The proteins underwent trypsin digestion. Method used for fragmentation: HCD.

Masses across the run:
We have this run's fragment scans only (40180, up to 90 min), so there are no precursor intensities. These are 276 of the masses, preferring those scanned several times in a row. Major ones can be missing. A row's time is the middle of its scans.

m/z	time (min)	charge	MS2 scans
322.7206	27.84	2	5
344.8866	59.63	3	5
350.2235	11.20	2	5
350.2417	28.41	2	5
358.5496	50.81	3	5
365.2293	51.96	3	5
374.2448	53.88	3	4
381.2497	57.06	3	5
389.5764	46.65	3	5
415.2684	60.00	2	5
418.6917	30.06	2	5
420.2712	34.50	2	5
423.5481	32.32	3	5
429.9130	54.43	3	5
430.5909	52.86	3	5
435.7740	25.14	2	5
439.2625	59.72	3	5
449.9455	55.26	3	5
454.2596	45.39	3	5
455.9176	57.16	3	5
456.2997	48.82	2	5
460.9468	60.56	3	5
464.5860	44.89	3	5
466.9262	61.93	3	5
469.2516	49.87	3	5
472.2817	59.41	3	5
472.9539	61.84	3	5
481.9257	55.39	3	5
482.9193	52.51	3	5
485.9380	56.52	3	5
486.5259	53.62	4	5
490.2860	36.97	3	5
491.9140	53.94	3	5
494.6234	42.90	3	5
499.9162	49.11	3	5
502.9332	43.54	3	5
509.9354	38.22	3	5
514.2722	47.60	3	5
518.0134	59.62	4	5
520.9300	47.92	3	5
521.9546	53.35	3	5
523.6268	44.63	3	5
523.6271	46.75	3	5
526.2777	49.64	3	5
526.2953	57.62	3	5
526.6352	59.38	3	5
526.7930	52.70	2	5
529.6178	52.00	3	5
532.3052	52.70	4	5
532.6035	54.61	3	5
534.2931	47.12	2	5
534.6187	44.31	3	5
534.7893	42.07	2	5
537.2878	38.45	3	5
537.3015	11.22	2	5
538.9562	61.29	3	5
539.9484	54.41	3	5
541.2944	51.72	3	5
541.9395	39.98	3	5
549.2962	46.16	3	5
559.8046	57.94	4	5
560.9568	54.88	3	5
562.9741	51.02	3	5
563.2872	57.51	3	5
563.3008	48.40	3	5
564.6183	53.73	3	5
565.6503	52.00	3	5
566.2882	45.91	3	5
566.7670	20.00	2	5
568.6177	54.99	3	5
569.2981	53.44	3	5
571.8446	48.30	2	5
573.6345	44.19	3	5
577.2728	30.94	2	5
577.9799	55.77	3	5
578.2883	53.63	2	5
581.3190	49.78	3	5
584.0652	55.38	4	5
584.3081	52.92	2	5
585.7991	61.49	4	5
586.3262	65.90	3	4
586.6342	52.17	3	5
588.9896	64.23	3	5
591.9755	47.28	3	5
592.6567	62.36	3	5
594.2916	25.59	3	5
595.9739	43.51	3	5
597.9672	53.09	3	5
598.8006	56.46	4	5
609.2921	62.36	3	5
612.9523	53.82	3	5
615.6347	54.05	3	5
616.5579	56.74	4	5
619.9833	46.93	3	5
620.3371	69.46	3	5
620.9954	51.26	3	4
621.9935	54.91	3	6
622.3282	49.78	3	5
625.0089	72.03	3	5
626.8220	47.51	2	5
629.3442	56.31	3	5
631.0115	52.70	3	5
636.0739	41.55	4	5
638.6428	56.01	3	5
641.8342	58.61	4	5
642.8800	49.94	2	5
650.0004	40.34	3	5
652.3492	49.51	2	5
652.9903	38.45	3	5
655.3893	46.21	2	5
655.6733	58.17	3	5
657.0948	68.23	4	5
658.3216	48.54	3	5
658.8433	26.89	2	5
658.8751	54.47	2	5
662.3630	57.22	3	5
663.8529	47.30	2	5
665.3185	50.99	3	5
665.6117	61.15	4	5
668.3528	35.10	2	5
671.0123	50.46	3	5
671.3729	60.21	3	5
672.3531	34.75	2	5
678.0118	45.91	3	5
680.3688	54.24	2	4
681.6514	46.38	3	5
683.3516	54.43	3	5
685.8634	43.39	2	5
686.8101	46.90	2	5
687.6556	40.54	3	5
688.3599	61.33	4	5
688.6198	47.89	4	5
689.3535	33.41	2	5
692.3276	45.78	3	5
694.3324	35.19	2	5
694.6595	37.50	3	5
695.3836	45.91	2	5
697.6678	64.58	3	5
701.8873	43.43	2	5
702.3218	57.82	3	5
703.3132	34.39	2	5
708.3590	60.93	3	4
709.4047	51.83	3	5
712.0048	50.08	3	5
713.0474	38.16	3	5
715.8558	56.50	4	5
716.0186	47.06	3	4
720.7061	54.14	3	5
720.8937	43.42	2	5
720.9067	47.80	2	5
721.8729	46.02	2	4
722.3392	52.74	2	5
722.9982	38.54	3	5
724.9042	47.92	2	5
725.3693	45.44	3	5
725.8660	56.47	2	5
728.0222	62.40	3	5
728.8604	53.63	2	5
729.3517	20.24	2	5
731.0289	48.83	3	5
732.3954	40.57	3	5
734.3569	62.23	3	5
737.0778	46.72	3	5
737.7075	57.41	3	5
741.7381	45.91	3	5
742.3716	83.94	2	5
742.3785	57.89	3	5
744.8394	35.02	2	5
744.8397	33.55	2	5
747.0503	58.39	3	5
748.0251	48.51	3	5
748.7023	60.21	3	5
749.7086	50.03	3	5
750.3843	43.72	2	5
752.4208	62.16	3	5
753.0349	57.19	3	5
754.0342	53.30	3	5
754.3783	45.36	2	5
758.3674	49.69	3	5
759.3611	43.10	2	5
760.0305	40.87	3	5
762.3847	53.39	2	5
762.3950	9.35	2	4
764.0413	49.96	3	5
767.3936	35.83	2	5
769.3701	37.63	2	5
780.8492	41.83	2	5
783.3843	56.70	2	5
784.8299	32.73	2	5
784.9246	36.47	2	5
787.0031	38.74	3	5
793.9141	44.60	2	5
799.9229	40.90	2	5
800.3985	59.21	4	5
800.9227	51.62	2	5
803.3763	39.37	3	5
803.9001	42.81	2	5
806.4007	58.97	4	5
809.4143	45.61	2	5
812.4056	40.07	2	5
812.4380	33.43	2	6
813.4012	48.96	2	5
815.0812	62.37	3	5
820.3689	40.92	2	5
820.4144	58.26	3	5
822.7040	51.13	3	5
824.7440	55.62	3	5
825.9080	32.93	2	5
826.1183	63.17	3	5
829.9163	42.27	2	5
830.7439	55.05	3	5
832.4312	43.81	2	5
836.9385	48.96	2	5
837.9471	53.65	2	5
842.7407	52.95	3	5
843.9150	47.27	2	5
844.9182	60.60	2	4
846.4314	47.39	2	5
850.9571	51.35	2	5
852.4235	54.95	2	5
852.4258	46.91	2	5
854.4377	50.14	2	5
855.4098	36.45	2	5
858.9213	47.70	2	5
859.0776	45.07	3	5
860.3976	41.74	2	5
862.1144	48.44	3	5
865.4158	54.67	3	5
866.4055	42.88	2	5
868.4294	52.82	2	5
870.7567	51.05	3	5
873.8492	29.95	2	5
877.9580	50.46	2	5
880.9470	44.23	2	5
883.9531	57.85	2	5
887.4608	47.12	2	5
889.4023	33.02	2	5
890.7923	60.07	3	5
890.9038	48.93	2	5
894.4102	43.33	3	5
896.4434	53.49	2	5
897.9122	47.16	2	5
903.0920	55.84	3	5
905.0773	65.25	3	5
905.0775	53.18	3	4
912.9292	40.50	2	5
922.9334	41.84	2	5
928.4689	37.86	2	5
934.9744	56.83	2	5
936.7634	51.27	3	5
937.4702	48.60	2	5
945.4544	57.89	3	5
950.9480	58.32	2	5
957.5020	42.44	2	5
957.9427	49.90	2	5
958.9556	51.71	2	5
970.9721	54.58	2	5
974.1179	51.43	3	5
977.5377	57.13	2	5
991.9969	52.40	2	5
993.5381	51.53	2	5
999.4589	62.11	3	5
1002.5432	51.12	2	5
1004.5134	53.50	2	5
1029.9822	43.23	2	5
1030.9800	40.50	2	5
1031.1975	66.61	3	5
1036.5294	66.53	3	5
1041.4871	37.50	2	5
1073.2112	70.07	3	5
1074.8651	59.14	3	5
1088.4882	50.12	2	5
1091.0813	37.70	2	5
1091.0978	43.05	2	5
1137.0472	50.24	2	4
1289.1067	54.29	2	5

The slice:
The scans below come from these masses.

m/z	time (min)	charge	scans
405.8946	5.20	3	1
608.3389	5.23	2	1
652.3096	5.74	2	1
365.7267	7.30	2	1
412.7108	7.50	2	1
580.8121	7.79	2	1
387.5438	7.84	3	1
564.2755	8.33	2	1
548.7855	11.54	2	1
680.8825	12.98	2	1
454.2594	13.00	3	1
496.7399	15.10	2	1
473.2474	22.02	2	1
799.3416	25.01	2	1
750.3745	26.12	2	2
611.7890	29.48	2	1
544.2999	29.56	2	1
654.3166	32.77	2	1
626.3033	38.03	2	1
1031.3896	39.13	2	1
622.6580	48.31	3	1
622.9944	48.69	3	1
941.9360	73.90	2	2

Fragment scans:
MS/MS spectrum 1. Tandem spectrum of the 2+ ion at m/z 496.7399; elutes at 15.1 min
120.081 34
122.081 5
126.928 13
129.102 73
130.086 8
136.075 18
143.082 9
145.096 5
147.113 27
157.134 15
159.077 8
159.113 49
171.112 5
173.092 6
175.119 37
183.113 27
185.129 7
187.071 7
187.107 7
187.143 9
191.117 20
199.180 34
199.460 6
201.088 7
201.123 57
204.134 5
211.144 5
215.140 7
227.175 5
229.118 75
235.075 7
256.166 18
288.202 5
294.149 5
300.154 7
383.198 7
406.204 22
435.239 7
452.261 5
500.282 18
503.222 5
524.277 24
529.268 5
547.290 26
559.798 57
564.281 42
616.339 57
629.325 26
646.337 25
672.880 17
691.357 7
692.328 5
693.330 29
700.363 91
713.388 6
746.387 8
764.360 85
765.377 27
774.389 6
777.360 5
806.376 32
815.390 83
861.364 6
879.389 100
What each peak is:
y(1) 175.119
y(2) 288.202
y(3) 435.239
y(4) 564.281
y(5) 693.330
y(6) 764.360
y(7) 879.389
b(2) 229.118
b(3) 300.154
y(4)-64 500.282
y(5)-64 629.325
y(6)-64 700.363
y(7)-64 815.390
a(2) 201.123
First choice: IDAEEM[+15.9949]IR (50%); else LDAEEM[+15.9949]LR (50%)
Leucine and isoleucine cannot be told apart here.

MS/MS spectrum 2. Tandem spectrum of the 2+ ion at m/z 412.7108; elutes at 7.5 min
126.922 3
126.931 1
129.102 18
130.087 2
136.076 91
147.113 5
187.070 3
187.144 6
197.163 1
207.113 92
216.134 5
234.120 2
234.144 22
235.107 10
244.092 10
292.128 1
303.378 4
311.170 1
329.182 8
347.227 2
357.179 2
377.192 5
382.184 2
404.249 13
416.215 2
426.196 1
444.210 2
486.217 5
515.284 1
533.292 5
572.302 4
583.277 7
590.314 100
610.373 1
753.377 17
What each peak is:
y(1) 147.113
y(2) 234.144
y(3) 347.227
y(4) 404.249
y(5) 533.292
y(6) 590.314
y(7) 753.377
y(7)^2+ 377.192
b(2) 235.107
b(3) 292.128
y(1)-18 129.102
y(1)-17 130.087
y(2)-18 216.134
y(5)-18 515.284
y(6)-18 572.302
a(2) 207.113
internal-GE 187.070
internal-GEG 244.092
internal-GEGL 357.179
immonium Y 136.076
First choice: AYGEGLSK (99%)

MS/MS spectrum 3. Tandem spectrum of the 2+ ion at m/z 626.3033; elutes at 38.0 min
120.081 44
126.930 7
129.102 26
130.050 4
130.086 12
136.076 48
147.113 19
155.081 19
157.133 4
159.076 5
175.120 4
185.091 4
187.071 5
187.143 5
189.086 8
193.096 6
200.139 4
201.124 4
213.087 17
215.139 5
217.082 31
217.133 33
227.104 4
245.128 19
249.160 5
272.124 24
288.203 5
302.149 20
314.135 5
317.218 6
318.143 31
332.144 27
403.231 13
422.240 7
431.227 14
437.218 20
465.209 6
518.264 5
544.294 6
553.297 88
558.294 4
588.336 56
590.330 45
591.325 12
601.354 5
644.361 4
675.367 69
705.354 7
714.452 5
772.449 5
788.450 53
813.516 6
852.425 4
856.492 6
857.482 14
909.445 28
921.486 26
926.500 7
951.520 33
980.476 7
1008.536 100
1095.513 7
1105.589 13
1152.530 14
What each peak is:
y(1) 147.113
y(4) 422.240
y(6) 590.330
y(7) 705.354
y(8) 852.425
y(9) 909.445
y(10) 980.476
y(11) 1095.513
y(12) 1152.530
b(3) 272.124
y(1)-17 130.086
y(2)-18 200.139
y(2)-17 201.124
a(2) 129.102
immonium F 120.081
First choice: VGDAGFDPAGFAK (99%)

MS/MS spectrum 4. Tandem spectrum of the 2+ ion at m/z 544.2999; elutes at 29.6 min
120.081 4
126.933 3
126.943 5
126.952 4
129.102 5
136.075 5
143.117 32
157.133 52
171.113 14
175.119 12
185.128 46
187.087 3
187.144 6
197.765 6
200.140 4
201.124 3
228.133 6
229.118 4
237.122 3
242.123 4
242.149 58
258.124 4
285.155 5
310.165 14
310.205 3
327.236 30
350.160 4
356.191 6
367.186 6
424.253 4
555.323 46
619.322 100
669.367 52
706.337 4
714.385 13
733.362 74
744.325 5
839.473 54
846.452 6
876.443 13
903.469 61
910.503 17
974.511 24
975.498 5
What each peak is:
y(1) 175.119
y(5) 619.322
y(5)^2+ 310.165
y(6) 733.362
y(6)^2+ 367.186
y(7) 846.452
y(8) 903.469
y(9) 974.511
b(2) 185.128
b(3) 242.149
y(5)-64 555.323
y(6)-64 669.367
y(8)-64 839.473
y(9)-64 910.503
a(2) 157.133
internal-GI-28 143.117
internal-GI 171.113
internal-IN-28 200.140
internal-SL 201.124
internal-IN 228.133
internal-GIN 285.155
internal-AGIN 356.191
First choice: LAGINPM[+15.9949]SLR (99%)

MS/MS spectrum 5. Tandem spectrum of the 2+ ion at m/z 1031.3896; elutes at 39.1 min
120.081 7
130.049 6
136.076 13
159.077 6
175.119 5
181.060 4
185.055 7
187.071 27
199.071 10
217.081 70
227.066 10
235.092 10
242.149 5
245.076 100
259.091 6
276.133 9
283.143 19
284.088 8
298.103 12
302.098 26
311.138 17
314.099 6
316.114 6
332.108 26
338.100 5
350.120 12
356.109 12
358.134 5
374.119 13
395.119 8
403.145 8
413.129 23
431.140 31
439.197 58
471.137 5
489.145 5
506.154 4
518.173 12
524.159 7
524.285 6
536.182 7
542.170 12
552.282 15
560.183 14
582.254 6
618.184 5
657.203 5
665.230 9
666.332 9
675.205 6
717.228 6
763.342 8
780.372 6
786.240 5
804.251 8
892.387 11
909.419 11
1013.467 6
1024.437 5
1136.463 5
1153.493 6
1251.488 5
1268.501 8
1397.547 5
What each peak is:
y(2) 235.092
y(3) 350.120
y(5) 536.182
y(6) 665.230
b(2) 311.138
b(3) 439.197
b(4) 552.282
b(5) 666.332
b(6) 780.372
b(7) 909.419
b(8) 1024.437
b(9) 1153.493
b(10) 1268.501
b(11) 1397.547
y(2)-18 217.081
y(3)-18 332.108
y(5)-18 518.173
b(6)-17 763.342
b(7)-17 892.387
b(9)-17 1136.463
b(10)-17 1251.488
a(2) 283.143
a(4) 524.285
internal-EG-28 159.077
internal-EG 187.071
internal-ED-18 227.066
internal-QI 242.149
internal-ED 245.076
internal-EE 259.091
internal-FQ 276.133
internal-GED-18 284.088
internal-EEG-18 298.103
internal-GED 302.098
internal-EEG 316.114
internal-EDE-18 356.109
internal-NNE 358.134
internal-EDE 374.119
internal-DEEG 431.140
internal-EDED 489.145
immonium F 120.081
immonium Y 136.076
First choice: YFQINNEDEDEEGEDES (99%)

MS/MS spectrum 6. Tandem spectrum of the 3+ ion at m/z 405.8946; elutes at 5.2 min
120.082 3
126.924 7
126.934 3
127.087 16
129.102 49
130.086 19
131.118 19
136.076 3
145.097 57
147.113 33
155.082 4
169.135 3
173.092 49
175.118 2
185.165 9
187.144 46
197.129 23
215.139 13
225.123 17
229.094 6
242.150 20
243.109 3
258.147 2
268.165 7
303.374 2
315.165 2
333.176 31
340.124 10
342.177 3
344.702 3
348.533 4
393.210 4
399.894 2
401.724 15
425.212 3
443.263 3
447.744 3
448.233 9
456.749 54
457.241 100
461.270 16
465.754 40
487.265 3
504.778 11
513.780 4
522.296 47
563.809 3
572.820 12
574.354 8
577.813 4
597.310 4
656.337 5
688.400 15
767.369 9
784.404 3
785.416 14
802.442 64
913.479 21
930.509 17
What each peak is:
y(1) 147.113
y(3) 333.176
y(4) 461.270
y(5) 574.354
y(6) 688.400
y(6)^2+ 344.702
y(7) 802.442
y(7)^2+ 401.724
y(8) 930.509
y(8)^2+ 465.754
y(9)^2+ 522.296
y(9)^3+ 348.533
y(10)^2+ 572.820
b(2) 173.092
y(1)-18 129.102
y(1)-17 130.086
y(2)-18 258.147
y(3)-18 315.165
y(4)-18 443.263
y(7)-17 785.416
y(7)-17^2+ 393.210
y(8)-17 913.479
y(8)-18^2+ 456.749
y(8)-17^2+ 457.241
y(9)-17^2+ 513.780
y(10)-18^2+ 563.809
b(2)-18 155.082
b(3)-18 268.165
a(2) 145.097
precursor-18^3+ 399.894
internal-TL-28 187.144
internal-TL-18 197.129
internal-TL 215.139
internal-NN 229.094
internal-LQ 242.150
internal-QN 243.109
internal-NNL 342.177
First choice: ATLQNNLKGEK (99%)

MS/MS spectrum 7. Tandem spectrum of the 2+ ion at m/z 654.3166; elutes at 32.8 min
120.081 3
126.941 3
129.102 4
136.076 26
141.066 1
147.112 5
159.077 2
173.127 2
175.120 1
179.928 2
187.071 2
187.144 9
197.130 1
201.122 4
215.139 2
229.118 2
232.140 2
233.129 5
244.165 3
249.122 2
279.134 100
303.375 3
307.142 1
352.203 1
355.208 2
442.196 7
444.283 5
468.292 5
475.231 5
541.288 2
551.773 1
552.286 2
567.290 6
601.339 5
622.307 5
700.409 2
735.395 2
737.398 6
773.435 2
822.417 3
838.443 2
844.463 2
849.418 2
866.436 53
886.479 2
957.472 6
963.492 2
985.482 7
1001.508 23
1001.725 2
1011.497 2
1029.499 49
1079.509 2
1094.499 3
What each peak is:
y(2) 279.134
y(3) 442.196
b(3) 355.208
b(5) 567.290
b(7) 737.398
b(8) 866.436
b(9) 1029.499
b(9)-18 1011.497
a(8) 838.443
a(9) 1001.508
internal-GE-28 159.077
internal-GE 187.071
internal-DL-28 201.122
internal-DL 229.118
immonium Y 136.076
First choice: TPRPDLGEYPY (98%)

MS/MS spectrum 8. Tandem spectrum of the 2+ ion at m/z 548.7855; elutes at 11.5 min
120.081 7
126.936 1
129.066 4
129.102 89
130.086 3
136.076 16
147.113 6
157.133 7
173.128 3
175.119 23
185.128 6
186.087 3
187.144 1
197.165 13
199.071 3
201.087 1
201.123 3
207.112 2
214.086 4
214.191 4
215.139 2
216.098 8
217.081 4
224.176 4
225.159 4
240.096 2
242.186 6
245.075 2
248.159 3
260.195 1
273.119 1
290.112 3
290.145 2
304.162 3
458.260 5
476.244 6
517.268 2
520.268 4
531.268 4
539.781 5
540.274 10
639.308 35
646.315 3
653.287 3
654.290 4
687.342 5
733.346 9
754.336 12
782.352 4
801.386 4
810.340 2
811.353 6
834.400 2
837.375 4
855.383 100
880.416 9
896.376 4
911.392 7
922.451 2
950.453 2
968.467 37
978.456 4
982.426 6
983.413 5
What each peak is:
y(1) 175.119
y(2) 290.145
y(4) 476.244
y(5) 639.308
y(6) 754.336
y(7) 855.383
y(8) 968.467
b(2) 242.186
b(4) 458.260
b(8) 922.451
y(2)-17 273.119
y(7)-18 837.375
y(8)-18 950.453
b(2)-18 224.176
b(2)-17 225.159
a(2) 214.191
precursor-18^2+ 539.781
precursor-17^2+ 540.274
internal-IT-28 187.144
internal-TD-18 199.071
internal-IT 215.139
internal-TD 217.081
immonium Y 136.076
First choice: KITDYSVDR (99%)

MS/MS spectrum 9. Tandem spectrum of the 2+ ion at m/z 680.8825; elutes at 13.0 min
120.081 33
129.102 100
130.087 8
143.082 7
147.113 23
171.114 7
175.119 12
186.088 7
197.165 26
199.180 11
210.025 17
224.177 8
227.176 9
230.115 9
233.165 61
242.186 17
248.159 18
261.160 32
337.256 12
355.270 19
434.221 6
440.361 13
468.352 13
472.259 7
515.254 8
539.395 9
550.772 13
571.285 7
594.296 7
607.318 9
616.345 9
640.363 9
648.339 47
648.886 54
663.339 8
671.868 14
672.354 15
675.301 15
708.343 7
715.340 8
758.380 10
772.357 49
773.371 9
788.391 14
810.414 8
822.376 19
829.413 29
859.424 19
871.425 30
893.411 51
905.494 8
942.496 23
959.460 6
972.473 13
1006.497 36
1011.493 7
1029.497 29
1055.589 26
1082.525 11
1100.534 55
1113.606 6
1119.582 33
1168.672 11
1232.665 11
What each peak is:
y(1) 147.113
y(2) 248.159
y(6) 594.296
y(8) 822.376
y(9) 893.411
y(10) 1006.497
y(11) 1119.582
y(12) 1232.665
b(2) 242.186
b(3) 355.270
b(4) 468.352
b(5) 539.395
b(11) 1113.606
y(1)-18 129.102
y(1)-17 130.087
y(8)-64 758.380
y(9)-64 829.413
y(10)-64 942.496
y(11)-64 1055.589
y(12)-64 1168.672
b(2)-18 224.177
b(3)-18 337.256
a(4) 440.361
precursor-64^2+ 648.886
First choice: KLLIANNGM[+15.9949]AATK (99%)
Probably co-isolated: FLAGTVGGSHGTEK (2+), giving b(2) 261.160, y(4) 434.221, y(5) 571.285, y(7) 715.340, y(8) 772.357, y(9) 871.425, y(10) 972.473, y(11) 1029.497, y(12) 1100.534

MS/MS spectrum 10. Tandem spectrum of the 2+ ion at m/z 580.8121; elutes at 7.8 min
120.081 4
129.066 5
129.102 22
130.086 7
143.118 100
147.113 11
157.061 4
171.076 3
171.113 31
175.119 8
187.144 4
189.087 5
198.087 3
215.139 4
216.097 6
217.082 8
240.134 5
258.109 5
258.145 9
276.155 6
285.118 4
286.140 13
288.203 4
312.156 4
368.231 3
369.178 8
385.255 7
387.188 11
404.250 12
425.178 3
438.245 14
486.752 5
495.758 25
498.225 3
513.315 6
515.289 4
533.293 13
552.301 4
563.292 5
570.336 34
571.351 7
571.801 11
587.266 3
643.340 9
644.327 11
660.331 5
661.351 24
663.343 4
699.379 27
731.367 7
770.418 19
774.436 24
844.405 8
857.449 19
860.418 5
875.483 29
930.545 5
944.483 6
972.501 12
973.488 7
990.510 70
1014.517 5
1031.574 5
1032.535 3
What each peak is:
y(1) 147.113
y(2) 276.155
y(3) 404.250
y(4) 533.293
y(5) 661.351
y(6) 774.436
y(7) 875.483
y(7)^2+ 438.245
y(8) 990.510
y(8)^2+ 495.758
y(9)^2+ 552.301
b(2) 171.113
b(3) 286.140
b(4) 387.188
b(9) 1014.517
y(1)-18 129.102
y(1)-17 130.086
y(5)-18 643.340
y(5)-17 644.327
y(8)-18 972.501
y(8)-17 973.488
y(8)-18^2+ 486.752
b(4)-18 369.178
a(2) 143.118
a(3) 258.145
precursor-18^2+ 571.801
internal-TL-28 187.144
internal-DT-28 189.087
internal-TL 215.139
internal-DT 217.082
internal-QE 258.109
First choice: GIDTLQEKEK (99%)

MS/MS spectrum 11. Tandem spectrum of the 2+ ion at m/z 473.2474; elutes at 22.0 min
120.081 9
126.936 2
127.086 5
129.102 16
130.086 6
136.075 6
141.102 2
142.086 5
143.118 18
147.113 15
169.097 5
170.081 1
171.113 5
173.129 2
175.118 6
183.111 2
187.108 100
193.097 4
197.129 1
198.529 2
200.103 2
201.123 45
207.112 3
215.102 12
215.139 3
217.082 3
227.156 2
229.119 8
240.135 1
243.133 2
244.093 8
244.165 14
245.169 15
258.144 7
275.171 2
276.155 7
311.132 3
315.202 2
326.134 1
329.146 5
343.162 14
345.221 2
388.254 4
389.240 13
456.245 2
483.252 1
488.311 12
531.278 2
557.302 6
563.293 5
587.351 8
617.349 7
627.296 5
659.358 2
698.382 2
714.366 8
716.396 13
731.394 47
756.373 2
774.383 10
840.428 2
What each peak is:
y(1) 147.113
y(2) 276.155
y(3) 389.240
y(4) 488.311
y(5) 617.349
y(6) 731.394
b(2) 215.102
b(3) 329.146
y(1)-18 129.102
y(1)-17 130.086
y(2)-18 258.144
y(6)-17 714.366
b(3)-18 311.132
a(2) 187.108
internal-EV-28 201.123
internal-LE-28 215.139
internal-EV 229.119
internal-LE 243.133
internal-NE 244.093
internal-VNE 343.162
internal-NEVL 456.245
First choice: DVNEVLEK (99%)

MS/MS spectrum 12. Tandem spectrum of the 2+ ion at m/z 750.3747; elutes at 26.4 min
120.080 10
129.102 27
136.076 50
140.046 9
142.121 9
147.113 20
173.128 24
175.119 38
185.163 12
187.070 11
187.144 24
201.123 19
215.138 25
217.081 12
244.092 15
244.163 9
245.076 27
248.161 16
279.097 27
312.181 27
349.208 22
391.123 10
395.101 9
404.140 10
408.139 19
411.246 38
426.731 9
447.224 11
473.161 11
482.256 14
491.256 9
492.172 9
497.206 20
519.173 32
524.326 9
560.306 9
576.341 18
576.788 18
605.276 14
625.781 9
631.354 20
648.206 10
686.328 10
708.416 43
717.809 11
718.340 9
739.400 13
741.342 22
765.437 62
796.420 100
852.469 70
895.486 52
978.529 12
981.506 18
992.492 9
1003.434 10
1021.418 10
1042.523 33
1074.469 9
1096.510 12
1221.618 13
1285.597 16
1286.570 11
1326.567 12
What each peak is:
y(1) 147.113
y(2) 248.161
y(3) 349.208
y(5) 576.341
y(6) 739.400
y(7) 796.420
y(8) 895.486
y(9) 1042.523
y(11) 1285.597
b(2) 215.138
y(1)-18 129.102
y(9)-64 978.529
y(10)-18^2+ 576.788
y(11)-64 1221.618
b(9)-17 1021.418
a(2) 187.144
internal-TDQM[+15.9949] 492.172
immonium Y 136.076
First choice: LTDQM[+15.9949]VGYNLTTK (99%)

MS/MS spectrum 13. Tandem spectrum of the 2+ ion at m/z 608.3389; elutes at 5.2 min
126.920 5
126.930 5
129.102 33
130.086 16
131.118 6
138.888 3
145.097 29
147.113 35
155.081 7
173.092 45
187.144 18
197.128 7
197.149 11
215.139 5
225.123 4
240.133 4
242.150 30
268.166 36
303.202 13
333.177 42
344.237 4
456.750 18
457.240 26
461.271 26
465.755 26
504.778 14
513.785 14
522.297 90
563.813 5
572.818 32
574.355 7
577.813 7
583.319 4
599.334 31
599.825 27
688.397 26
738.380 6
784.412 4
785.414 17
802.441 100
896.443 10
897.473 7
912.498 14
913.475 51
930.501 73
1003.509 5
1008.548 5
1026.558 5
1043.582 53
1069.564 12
Same neutral mass as scan 6, at another charge and at about the same time. Recurring here: that scan's y(4), y(5), y(6), y(7), y(8), y(8)^2+, y(9)^2+ and y(10)^2+.
What each peak is:
y(1) 147.113
y(3) 333.177
y(4) 461.271
y(5) 574.355
y(6) 688.397
y(7) 802.441
y(8) 930.501
y(8)^2+ 465.755
y(9) 1043.582
y(9)^2+ 522.297
y(10)^2+ 572.818
b(2) 173.092
b(10) 1069.564
y(1)-18 129.102
y(1)-17 130.086
y(7)-17 785.414
y(8)-18 912.498
y(8)-17 913.475
y(8)-18^2+ 456.750
y(8)-17^2+ 457.240
y(9)-17 1026.558
y(9)-17^2+ 513.785
y(10)-18^2+ 563.813
b(2)-18 155.081
b(3)-18 268.166
b(7)-17 738.380
a(2) 145.097
precursor-18^2+ 599.334
precursor-17^2+ 599.825
internal-TL-28 187.144
internal-TL-18 197.128
internal-TL 215.139
internal-LQ 242.150
First choice: ATLQNNLKGEK (99%)

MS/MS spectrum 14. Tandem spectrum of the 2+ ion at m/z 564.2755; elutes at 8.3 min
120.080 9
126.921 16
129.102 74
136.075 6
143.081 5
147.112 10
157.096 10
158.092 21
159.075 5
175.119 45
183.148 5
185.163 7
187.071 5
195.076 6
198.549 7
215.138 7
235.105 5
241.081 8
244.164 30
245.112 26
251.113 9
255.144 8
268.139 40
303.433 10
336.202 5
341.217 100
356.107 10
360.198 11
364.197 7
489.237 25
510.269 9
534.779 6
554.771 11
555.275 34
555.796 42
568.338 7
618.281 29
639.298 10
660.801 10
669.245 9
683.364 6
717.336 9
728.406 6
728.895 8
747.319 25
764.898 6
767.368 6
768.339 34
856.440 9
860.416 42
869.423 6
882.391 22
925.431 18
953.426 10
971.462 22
What each peak is:
y(1) 175.119
y(3) 360.198
y(4) 489.237
y(5) 618.281
y(6) 747.319
y(7) 860.416
b(2) 268.139
b(4) 510.269
b(5) 639.298
b(6) 768.339
b(7) 882.391
b(8) 953.426
y(1)-17 158.092
b(2)-17 251.113
b(3)-17 364.197
a(8) 925.431
precursor-18^2+ 555.275
First choice: [-17.0265]-QRIEEENAR (99%)

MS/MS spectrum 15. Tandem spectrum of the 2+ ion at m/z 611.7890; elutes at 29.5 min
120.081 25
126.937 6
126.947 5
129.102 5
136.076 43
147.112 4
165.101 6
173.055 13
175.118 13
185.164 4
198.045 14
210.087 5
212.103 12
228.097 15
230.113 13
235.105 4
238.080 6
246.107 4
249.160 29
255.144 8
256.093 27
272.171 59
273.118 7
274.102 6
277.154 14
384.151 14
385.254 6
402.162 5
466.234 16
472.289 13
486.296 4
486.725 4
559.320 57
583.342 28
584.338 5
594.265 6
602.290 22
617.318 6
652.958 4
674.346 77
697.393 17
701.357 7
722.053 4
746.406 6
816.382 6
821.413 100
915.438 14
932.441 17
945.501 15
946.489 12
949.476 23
What each peak is:
y(1) 175.118
y(2) 272.171
y(3) 385.254
y(4) 472.289
y(5) 559.320
y(6) 674.346
y(7) 821.413
y(8) 949.476
b(2) 173.055
b(3) 274.102
b(4) 402.162
y(2)-17 255.144
y(8)-17 932.441
y(8)-18^2+ 466.234
b(3)-18 256.093
b(4)-18 384.151
a(3) 246.107
internal-TQ-18 212.103
internal-TQ 230.113
immonium F 120.081
First choice: DGTQFDSSIPR (99%)

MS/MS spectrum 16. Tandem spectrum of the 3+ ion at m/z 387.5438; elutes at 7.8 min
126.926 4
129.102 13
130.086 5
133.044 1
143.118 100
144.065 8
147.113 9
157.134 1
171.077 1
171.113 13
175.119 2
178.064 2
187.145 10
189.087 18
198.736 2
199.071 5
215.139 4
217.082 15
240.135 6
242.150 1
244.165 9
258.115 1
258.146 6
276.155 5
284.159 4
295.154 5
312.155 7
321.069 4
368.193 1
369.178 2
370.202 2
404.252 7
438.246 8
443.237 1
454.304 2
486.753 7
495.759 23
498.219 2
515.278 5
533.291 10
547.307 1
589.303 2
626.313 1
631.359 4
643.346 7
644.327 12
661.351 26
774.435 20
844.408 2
Same neutral mass as scan 10, at another charge and at about the same time. Recurring here: scan 10's y(1), y(2), y(3), y(4), y(5), y(6), y(7)^2+ and y(8)^2+.
What each peak is:
y(1) 147.113
y(2) 276.155
y(3) 404.252
y(4) 533.291
y(5) 661.351
y(6) 774.435
y(7)^2+ 438.246
y(8)^2+ 495.759
b(2) 171.113
b(8)^2+ 443.237
y(1)-18 129.102
y(1)-17 130.086
y(4)-18 515.278
y(5)-18 643.346
y(5)-17 644.327
y(8)-18^2+ 486.753
b(4)-18 369.178
a(2) 143.118
a(3) 258.146
internal-TL-28 187.145
internal-DT-28 189.087
internal-DT-18 199.071
internal-TL 215.139
internal-DT 217.082
internal-LQ 242.150
First choice: GIDTLQEKEK (99%)

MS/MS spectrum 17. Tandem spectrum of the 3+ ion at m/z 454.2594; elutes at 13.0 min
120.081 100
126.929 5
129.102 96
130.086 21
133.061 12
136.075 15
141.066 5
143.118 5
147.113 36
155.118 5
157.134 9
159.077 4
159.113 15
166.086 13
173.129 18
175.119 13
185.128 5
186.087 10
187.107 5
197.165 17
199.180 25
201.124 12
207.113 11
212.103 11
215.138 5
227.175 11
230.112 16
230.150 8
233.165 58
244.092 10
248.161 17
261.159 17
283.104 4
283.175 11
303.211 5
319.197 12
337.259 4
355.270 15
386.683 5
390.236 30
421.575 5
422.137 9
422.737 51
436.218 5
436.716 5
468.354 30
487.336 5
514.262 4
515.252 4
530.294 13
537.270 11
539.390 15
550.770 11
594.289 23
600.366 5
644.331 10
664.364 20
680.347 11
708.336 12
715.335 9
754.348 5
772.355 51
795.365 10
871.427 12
Same neutral mass as scan 9, at another charge and at about the same time. Shared peaks include that scan's b(3), b(4), b(5), y(1), y(2) and y(6).
What each peak is:
y(1) 147.113
y(2) 248.161
y(3) 319.197
y(4) 390.236
y(5) 537.270
y(6) 594.289
y(7) 708.336
b(3) 355.270
b(4) 468.354
b(5) 539.390
y(1)-18 129.102
y(1)-17 130.086
y(2)-18 230.150
y(4)-17^2+ 187.107
y(6)-64 530.294
y(7)-64 644.331
b(3)-18 337.259
First choice: KLLIANNGM[+15.9949]AATK (99%)

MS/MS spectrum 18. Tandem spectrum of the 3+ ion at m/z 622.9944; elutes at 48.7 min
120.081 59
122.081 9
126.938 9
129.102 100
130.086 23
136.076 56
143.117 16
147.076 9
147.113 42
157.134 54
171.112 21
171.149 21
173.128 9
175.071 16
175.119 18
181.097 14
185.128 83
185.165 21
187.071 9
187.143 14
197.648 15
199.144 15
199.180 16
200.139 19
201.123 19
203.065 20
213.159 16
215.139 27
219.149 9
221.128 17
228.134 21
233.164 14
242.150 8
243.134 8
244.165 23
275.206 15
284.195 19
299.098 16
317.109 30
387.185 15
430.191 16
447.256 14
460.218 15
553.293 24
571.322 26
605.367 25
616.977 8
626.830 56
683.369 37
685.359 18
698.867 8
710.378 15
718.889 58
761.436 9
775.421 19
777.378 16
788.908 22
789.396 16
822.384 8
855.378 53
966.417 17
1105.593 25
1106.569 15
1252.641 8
What each peak is:
y(1) 147.113
y(2) 275.206
y(10) 1105.593
y(10)^2+ 553.293
y(11) 1252.641
y(11)^2+ 626.830
y(12)^2+ 683.369
y(13)^2+ 718.889
y(14)^2+ 775.421
b(2) 203.065
b(3) 317.109
b(4) 430.191
y(1)-18 129.102
y(1)-17 130.086
y(13)-17^2+ 710.378
b(3)-18 299.098
a(2) 175.071
precursor-17^3+ 616.977
immonium F 120.081
First choice: DSNLALFGSDTEKNVKK selected as M+1 (99%)

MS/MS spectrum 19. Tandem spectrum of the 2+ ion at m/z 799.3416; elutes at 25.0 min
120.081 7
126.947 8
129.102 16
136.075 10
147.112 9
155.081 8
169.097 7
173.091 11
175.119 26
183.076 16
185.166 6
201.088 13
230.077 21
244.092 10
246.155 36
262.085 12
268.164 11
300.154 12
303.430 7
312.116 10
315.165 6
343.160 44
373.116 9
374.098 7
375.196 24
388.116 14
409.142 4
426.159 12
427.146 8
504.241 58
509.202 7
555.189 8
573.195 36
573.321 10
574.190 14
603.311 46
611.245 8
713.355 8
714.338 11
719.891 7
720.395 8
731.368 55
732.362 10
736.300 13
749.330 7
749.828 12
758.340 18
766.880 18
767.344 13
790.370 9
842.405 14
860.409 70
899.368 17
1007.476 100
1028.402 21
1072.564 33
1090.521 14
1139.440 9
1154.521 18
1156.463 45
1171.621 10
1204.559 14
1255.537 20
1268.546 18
What each peak is:
y(1) 175.119
y(2) 246.155
y(3) 375.196
y(4) 504.241
y(5) 603.311
y(6) 731.368
y(7) 860.409
y(8) 1007.476
y(9) 1154.521
y(10) 1268.546
b(2) 201.088
y(6)-18 713.355
y(6)-17 714.338
y(7)-18 842.405
y(9)-64 1090.521
y(10)-64 1204.559
b(2)-18 183.076
b(3)-18 312.116
b(4)-18 426.159
b(4)-17 427.146
b(5)-18 573.195
a(2) 173.091
precursor-64^2+ 767.344
internal-EN 244.092
internal-NM[+15.9949] 262.085
immonium F 120.081
First choice: EAENM[+15.9949]FEQVEEAR (99%)

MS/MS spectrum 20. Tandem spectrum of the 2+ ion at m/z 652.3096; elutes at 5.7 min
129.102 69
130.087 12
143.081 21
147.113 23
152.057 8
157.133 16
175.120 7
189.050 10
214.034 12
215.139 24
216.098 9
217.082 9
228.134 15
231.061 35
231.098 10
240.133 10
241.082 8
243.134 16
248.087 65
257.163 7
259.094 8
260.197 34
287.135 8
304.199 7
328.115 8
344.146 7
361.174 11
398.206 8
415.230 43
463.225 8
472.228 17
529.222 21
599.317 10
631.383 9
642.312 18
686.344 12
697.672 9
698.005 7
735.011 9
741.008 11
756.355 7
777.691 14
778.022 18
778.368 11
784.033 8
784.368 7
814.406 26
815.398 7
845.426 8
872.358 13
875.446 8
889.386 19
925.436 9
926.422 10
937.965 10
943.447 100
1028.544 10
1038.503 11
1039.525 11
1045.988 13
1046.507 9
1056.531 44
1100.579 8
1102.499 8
What each peak is:
y(2) 248.087
y(3) 361.174
y(8) 889.386
b(2) 257.163
b(4) 415.230
b(6) 599.317
b(7) 686.344
b(8) 814.406
b(9) 943.447
b(9)^2+ 472.228
b(10) 1056.531
y(2)-17 231.061
y(3)-17 344.146
y(8)-17 872.358
b(2)-17 240.133
b(4)-17 398.206
b(9)-18 925.436
b(9)-17 926.422
b(9)-18^2+ 463.225
internal-EI-28 215.139
internal-QS 216.098
internal-IN 228.134
internal-EI 243.134
internal-QSA 287.135
internal-PSSQE 529.222
internal-PSSQEI 642.312
First choice: KQSAPSSQEIND (99%)

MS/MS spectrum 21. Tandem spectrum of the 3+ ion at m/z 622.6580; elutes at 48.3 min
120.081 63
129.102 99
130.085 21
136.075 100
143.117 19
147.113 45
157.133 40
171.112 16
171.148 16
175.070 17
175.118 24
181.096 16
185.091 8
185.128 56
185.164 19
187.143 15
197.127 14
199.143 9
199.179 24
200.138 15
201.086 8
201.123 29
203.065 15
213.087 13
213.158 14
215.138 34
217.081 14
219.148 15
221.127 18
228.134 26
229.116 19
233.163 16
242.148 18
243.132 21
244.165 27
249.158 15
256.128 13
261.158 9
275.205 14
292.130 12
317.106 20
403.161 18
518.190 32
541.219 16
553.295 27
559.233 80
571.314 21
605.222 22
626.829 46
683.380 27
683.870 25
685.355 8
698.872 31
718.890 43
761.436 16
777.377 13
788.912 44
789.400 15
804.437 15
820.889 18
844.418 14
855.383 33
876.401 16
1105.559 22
What each peak is:
y(1) 147.113
y(2) 275.205
y(10)^2+ 553.295
y(11)^2+ 626.829
y(12)^2+ 683.380
y(13)^2+ 718.890
b(2) 203.065
b(3) 317.106
y(1)-18 129.102
y(1)-17 130.085
a(2) 175.070
internal-FGS 292.130
immonium F 120.081
First choice: DSNLALFGSDTEKNVKK (95%)

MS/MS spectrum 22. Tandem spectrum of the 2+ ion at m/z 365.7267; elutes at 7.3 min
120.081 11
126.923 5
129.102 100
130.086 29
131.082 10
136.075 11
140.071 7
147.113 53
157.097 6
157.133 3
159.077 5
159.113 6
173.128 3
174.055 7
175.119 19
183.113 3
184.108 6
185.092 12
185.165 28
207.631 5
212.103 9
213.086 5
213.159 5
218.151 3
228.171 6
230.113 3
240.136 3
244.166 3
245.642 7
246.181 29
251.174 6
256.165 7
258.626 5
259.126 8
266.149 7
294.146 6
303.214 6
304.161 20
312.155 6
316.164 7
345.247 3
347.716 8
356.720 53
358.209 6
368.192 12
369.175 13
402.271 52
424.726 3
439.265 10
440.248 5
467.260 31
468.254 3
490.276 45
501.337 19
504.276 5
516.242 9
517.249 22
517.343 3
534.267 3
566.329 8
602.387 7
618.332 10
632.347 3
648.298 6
What each peak is:
y(1) 147.113
y(2) 246.181
y(3) 345.247
y(4) 402.271
y(5) 501.337
y(5)^2+ 251.174
y(6) 602.387
b(2) 230.113
y(1)-18 129.102
y(1)-17 130.086
y(2)-18 228.171
b(2)-18 212.103
b(2)-17 213.086
b(3)-17 312.155
b(4)-18 368.192
b(4)-17 369.175
b(5)-18 467.260
b(6)-18 566.329
precursor-18^2+ 356.720
internal-VG 157.097
internal-VGV 256.165
First choice: QTVGVVK (95%)

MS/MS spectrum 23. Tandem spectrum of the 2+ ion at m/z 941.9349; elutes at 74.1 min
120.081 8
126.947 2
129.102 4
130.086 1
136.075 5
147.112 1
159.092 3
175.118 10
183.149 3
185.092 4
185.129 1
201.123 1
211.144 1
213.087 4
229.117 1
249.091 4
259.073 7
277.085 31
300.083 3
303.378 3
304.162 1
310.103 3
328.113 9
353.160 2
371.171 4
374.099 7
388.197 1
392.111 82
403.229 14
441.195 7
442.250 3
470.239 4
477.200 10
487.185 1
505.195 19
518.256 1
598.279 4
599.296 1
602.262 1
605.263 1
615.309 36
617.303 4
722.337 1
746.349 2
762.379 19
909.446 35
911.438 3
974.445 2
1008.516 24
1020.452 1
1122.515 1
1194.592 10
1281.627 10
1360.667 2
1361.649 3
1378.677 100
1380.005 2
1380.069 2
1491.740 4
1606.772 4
What each peak is:
y(1) 175.118
y(2) 304.162
y(3) 403.229
y(4) 518.256
y(5) 615.309
y(6) 762.379
y(7) 909.446
y(8) 1008.516
y(9) 1194.592
y(10) 1281.627
y(11) 1378.677
b(2) 277.085
b(3) 392.111
b(4) 505.195
y(5)-17 598.279
y(11)-18 1360.667
y(11)-17 1361.649
b(2)-64 213.087
b(2)-18 259.073
b(3)-64 328.113
b(3)-18 374.099
b(4)-64 441.195
b(4)-18 487.185
a(2) 249.091
a(4) 477.200
internal-LP-28 183.149
internal-PS 185.092
internal-DL-28 201.123
internal-LP 211.144
internal-DL 229.117
internal-PSW-18 353.160
internal-PSW 371.171
internal-PSWV 470.239
internal-PSWVF 617.303
immonium F 120.081
immonium W 159.092
First choice: M[+15.9949]EDLPSWVFFPDVER (99%)

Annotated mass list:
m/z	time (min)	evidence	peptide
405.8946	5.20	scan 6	ATLQNNLKGEK
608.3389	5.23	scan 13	ATLQNNLKGEK
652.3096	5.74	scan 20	KQSAPSSQEIND
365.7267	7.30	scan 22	QTVGVVK
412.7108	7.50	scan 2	AYGEGLSK
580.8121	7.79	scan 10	GIDTLQEKEK
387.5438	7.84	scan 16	GIDTLQEKEK
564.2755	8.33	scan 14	[-17.0265]-QRIEEENAR
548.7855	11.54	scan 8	KITDYSVDR
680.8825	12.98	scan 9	KLLIANNGM[+15.9949]AATK
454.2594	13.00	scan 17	KLLIANNGM[+15.9949]AATK
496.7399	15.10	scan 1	IDAEEM[+15.9949]IR (I or L uncertain)
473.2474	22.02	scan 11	DVNEVLEK
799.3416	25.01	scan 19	EAENM[+15.9949]FEQVEEAR
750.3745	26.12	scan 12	LTDQM[+15.9949]VGYNLTTK
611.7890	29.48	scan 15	DGTQFDSSIPR
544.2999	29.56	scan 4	LAGINPM[+15.9949]SLR
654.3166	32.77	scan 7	TPRPDLGEYPY
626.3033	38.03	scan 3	VGDAGFDPAGFAK
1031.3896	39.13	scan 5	YFQINNEDEDEEGEDES
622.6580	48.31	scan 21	DSNLALFGSDTEKNVKK
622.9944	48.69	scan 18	DSNLALFGSDTEKNVKK selected as M+1
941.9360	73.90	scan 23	M[+15.9949]EDLPSWVFFPDVER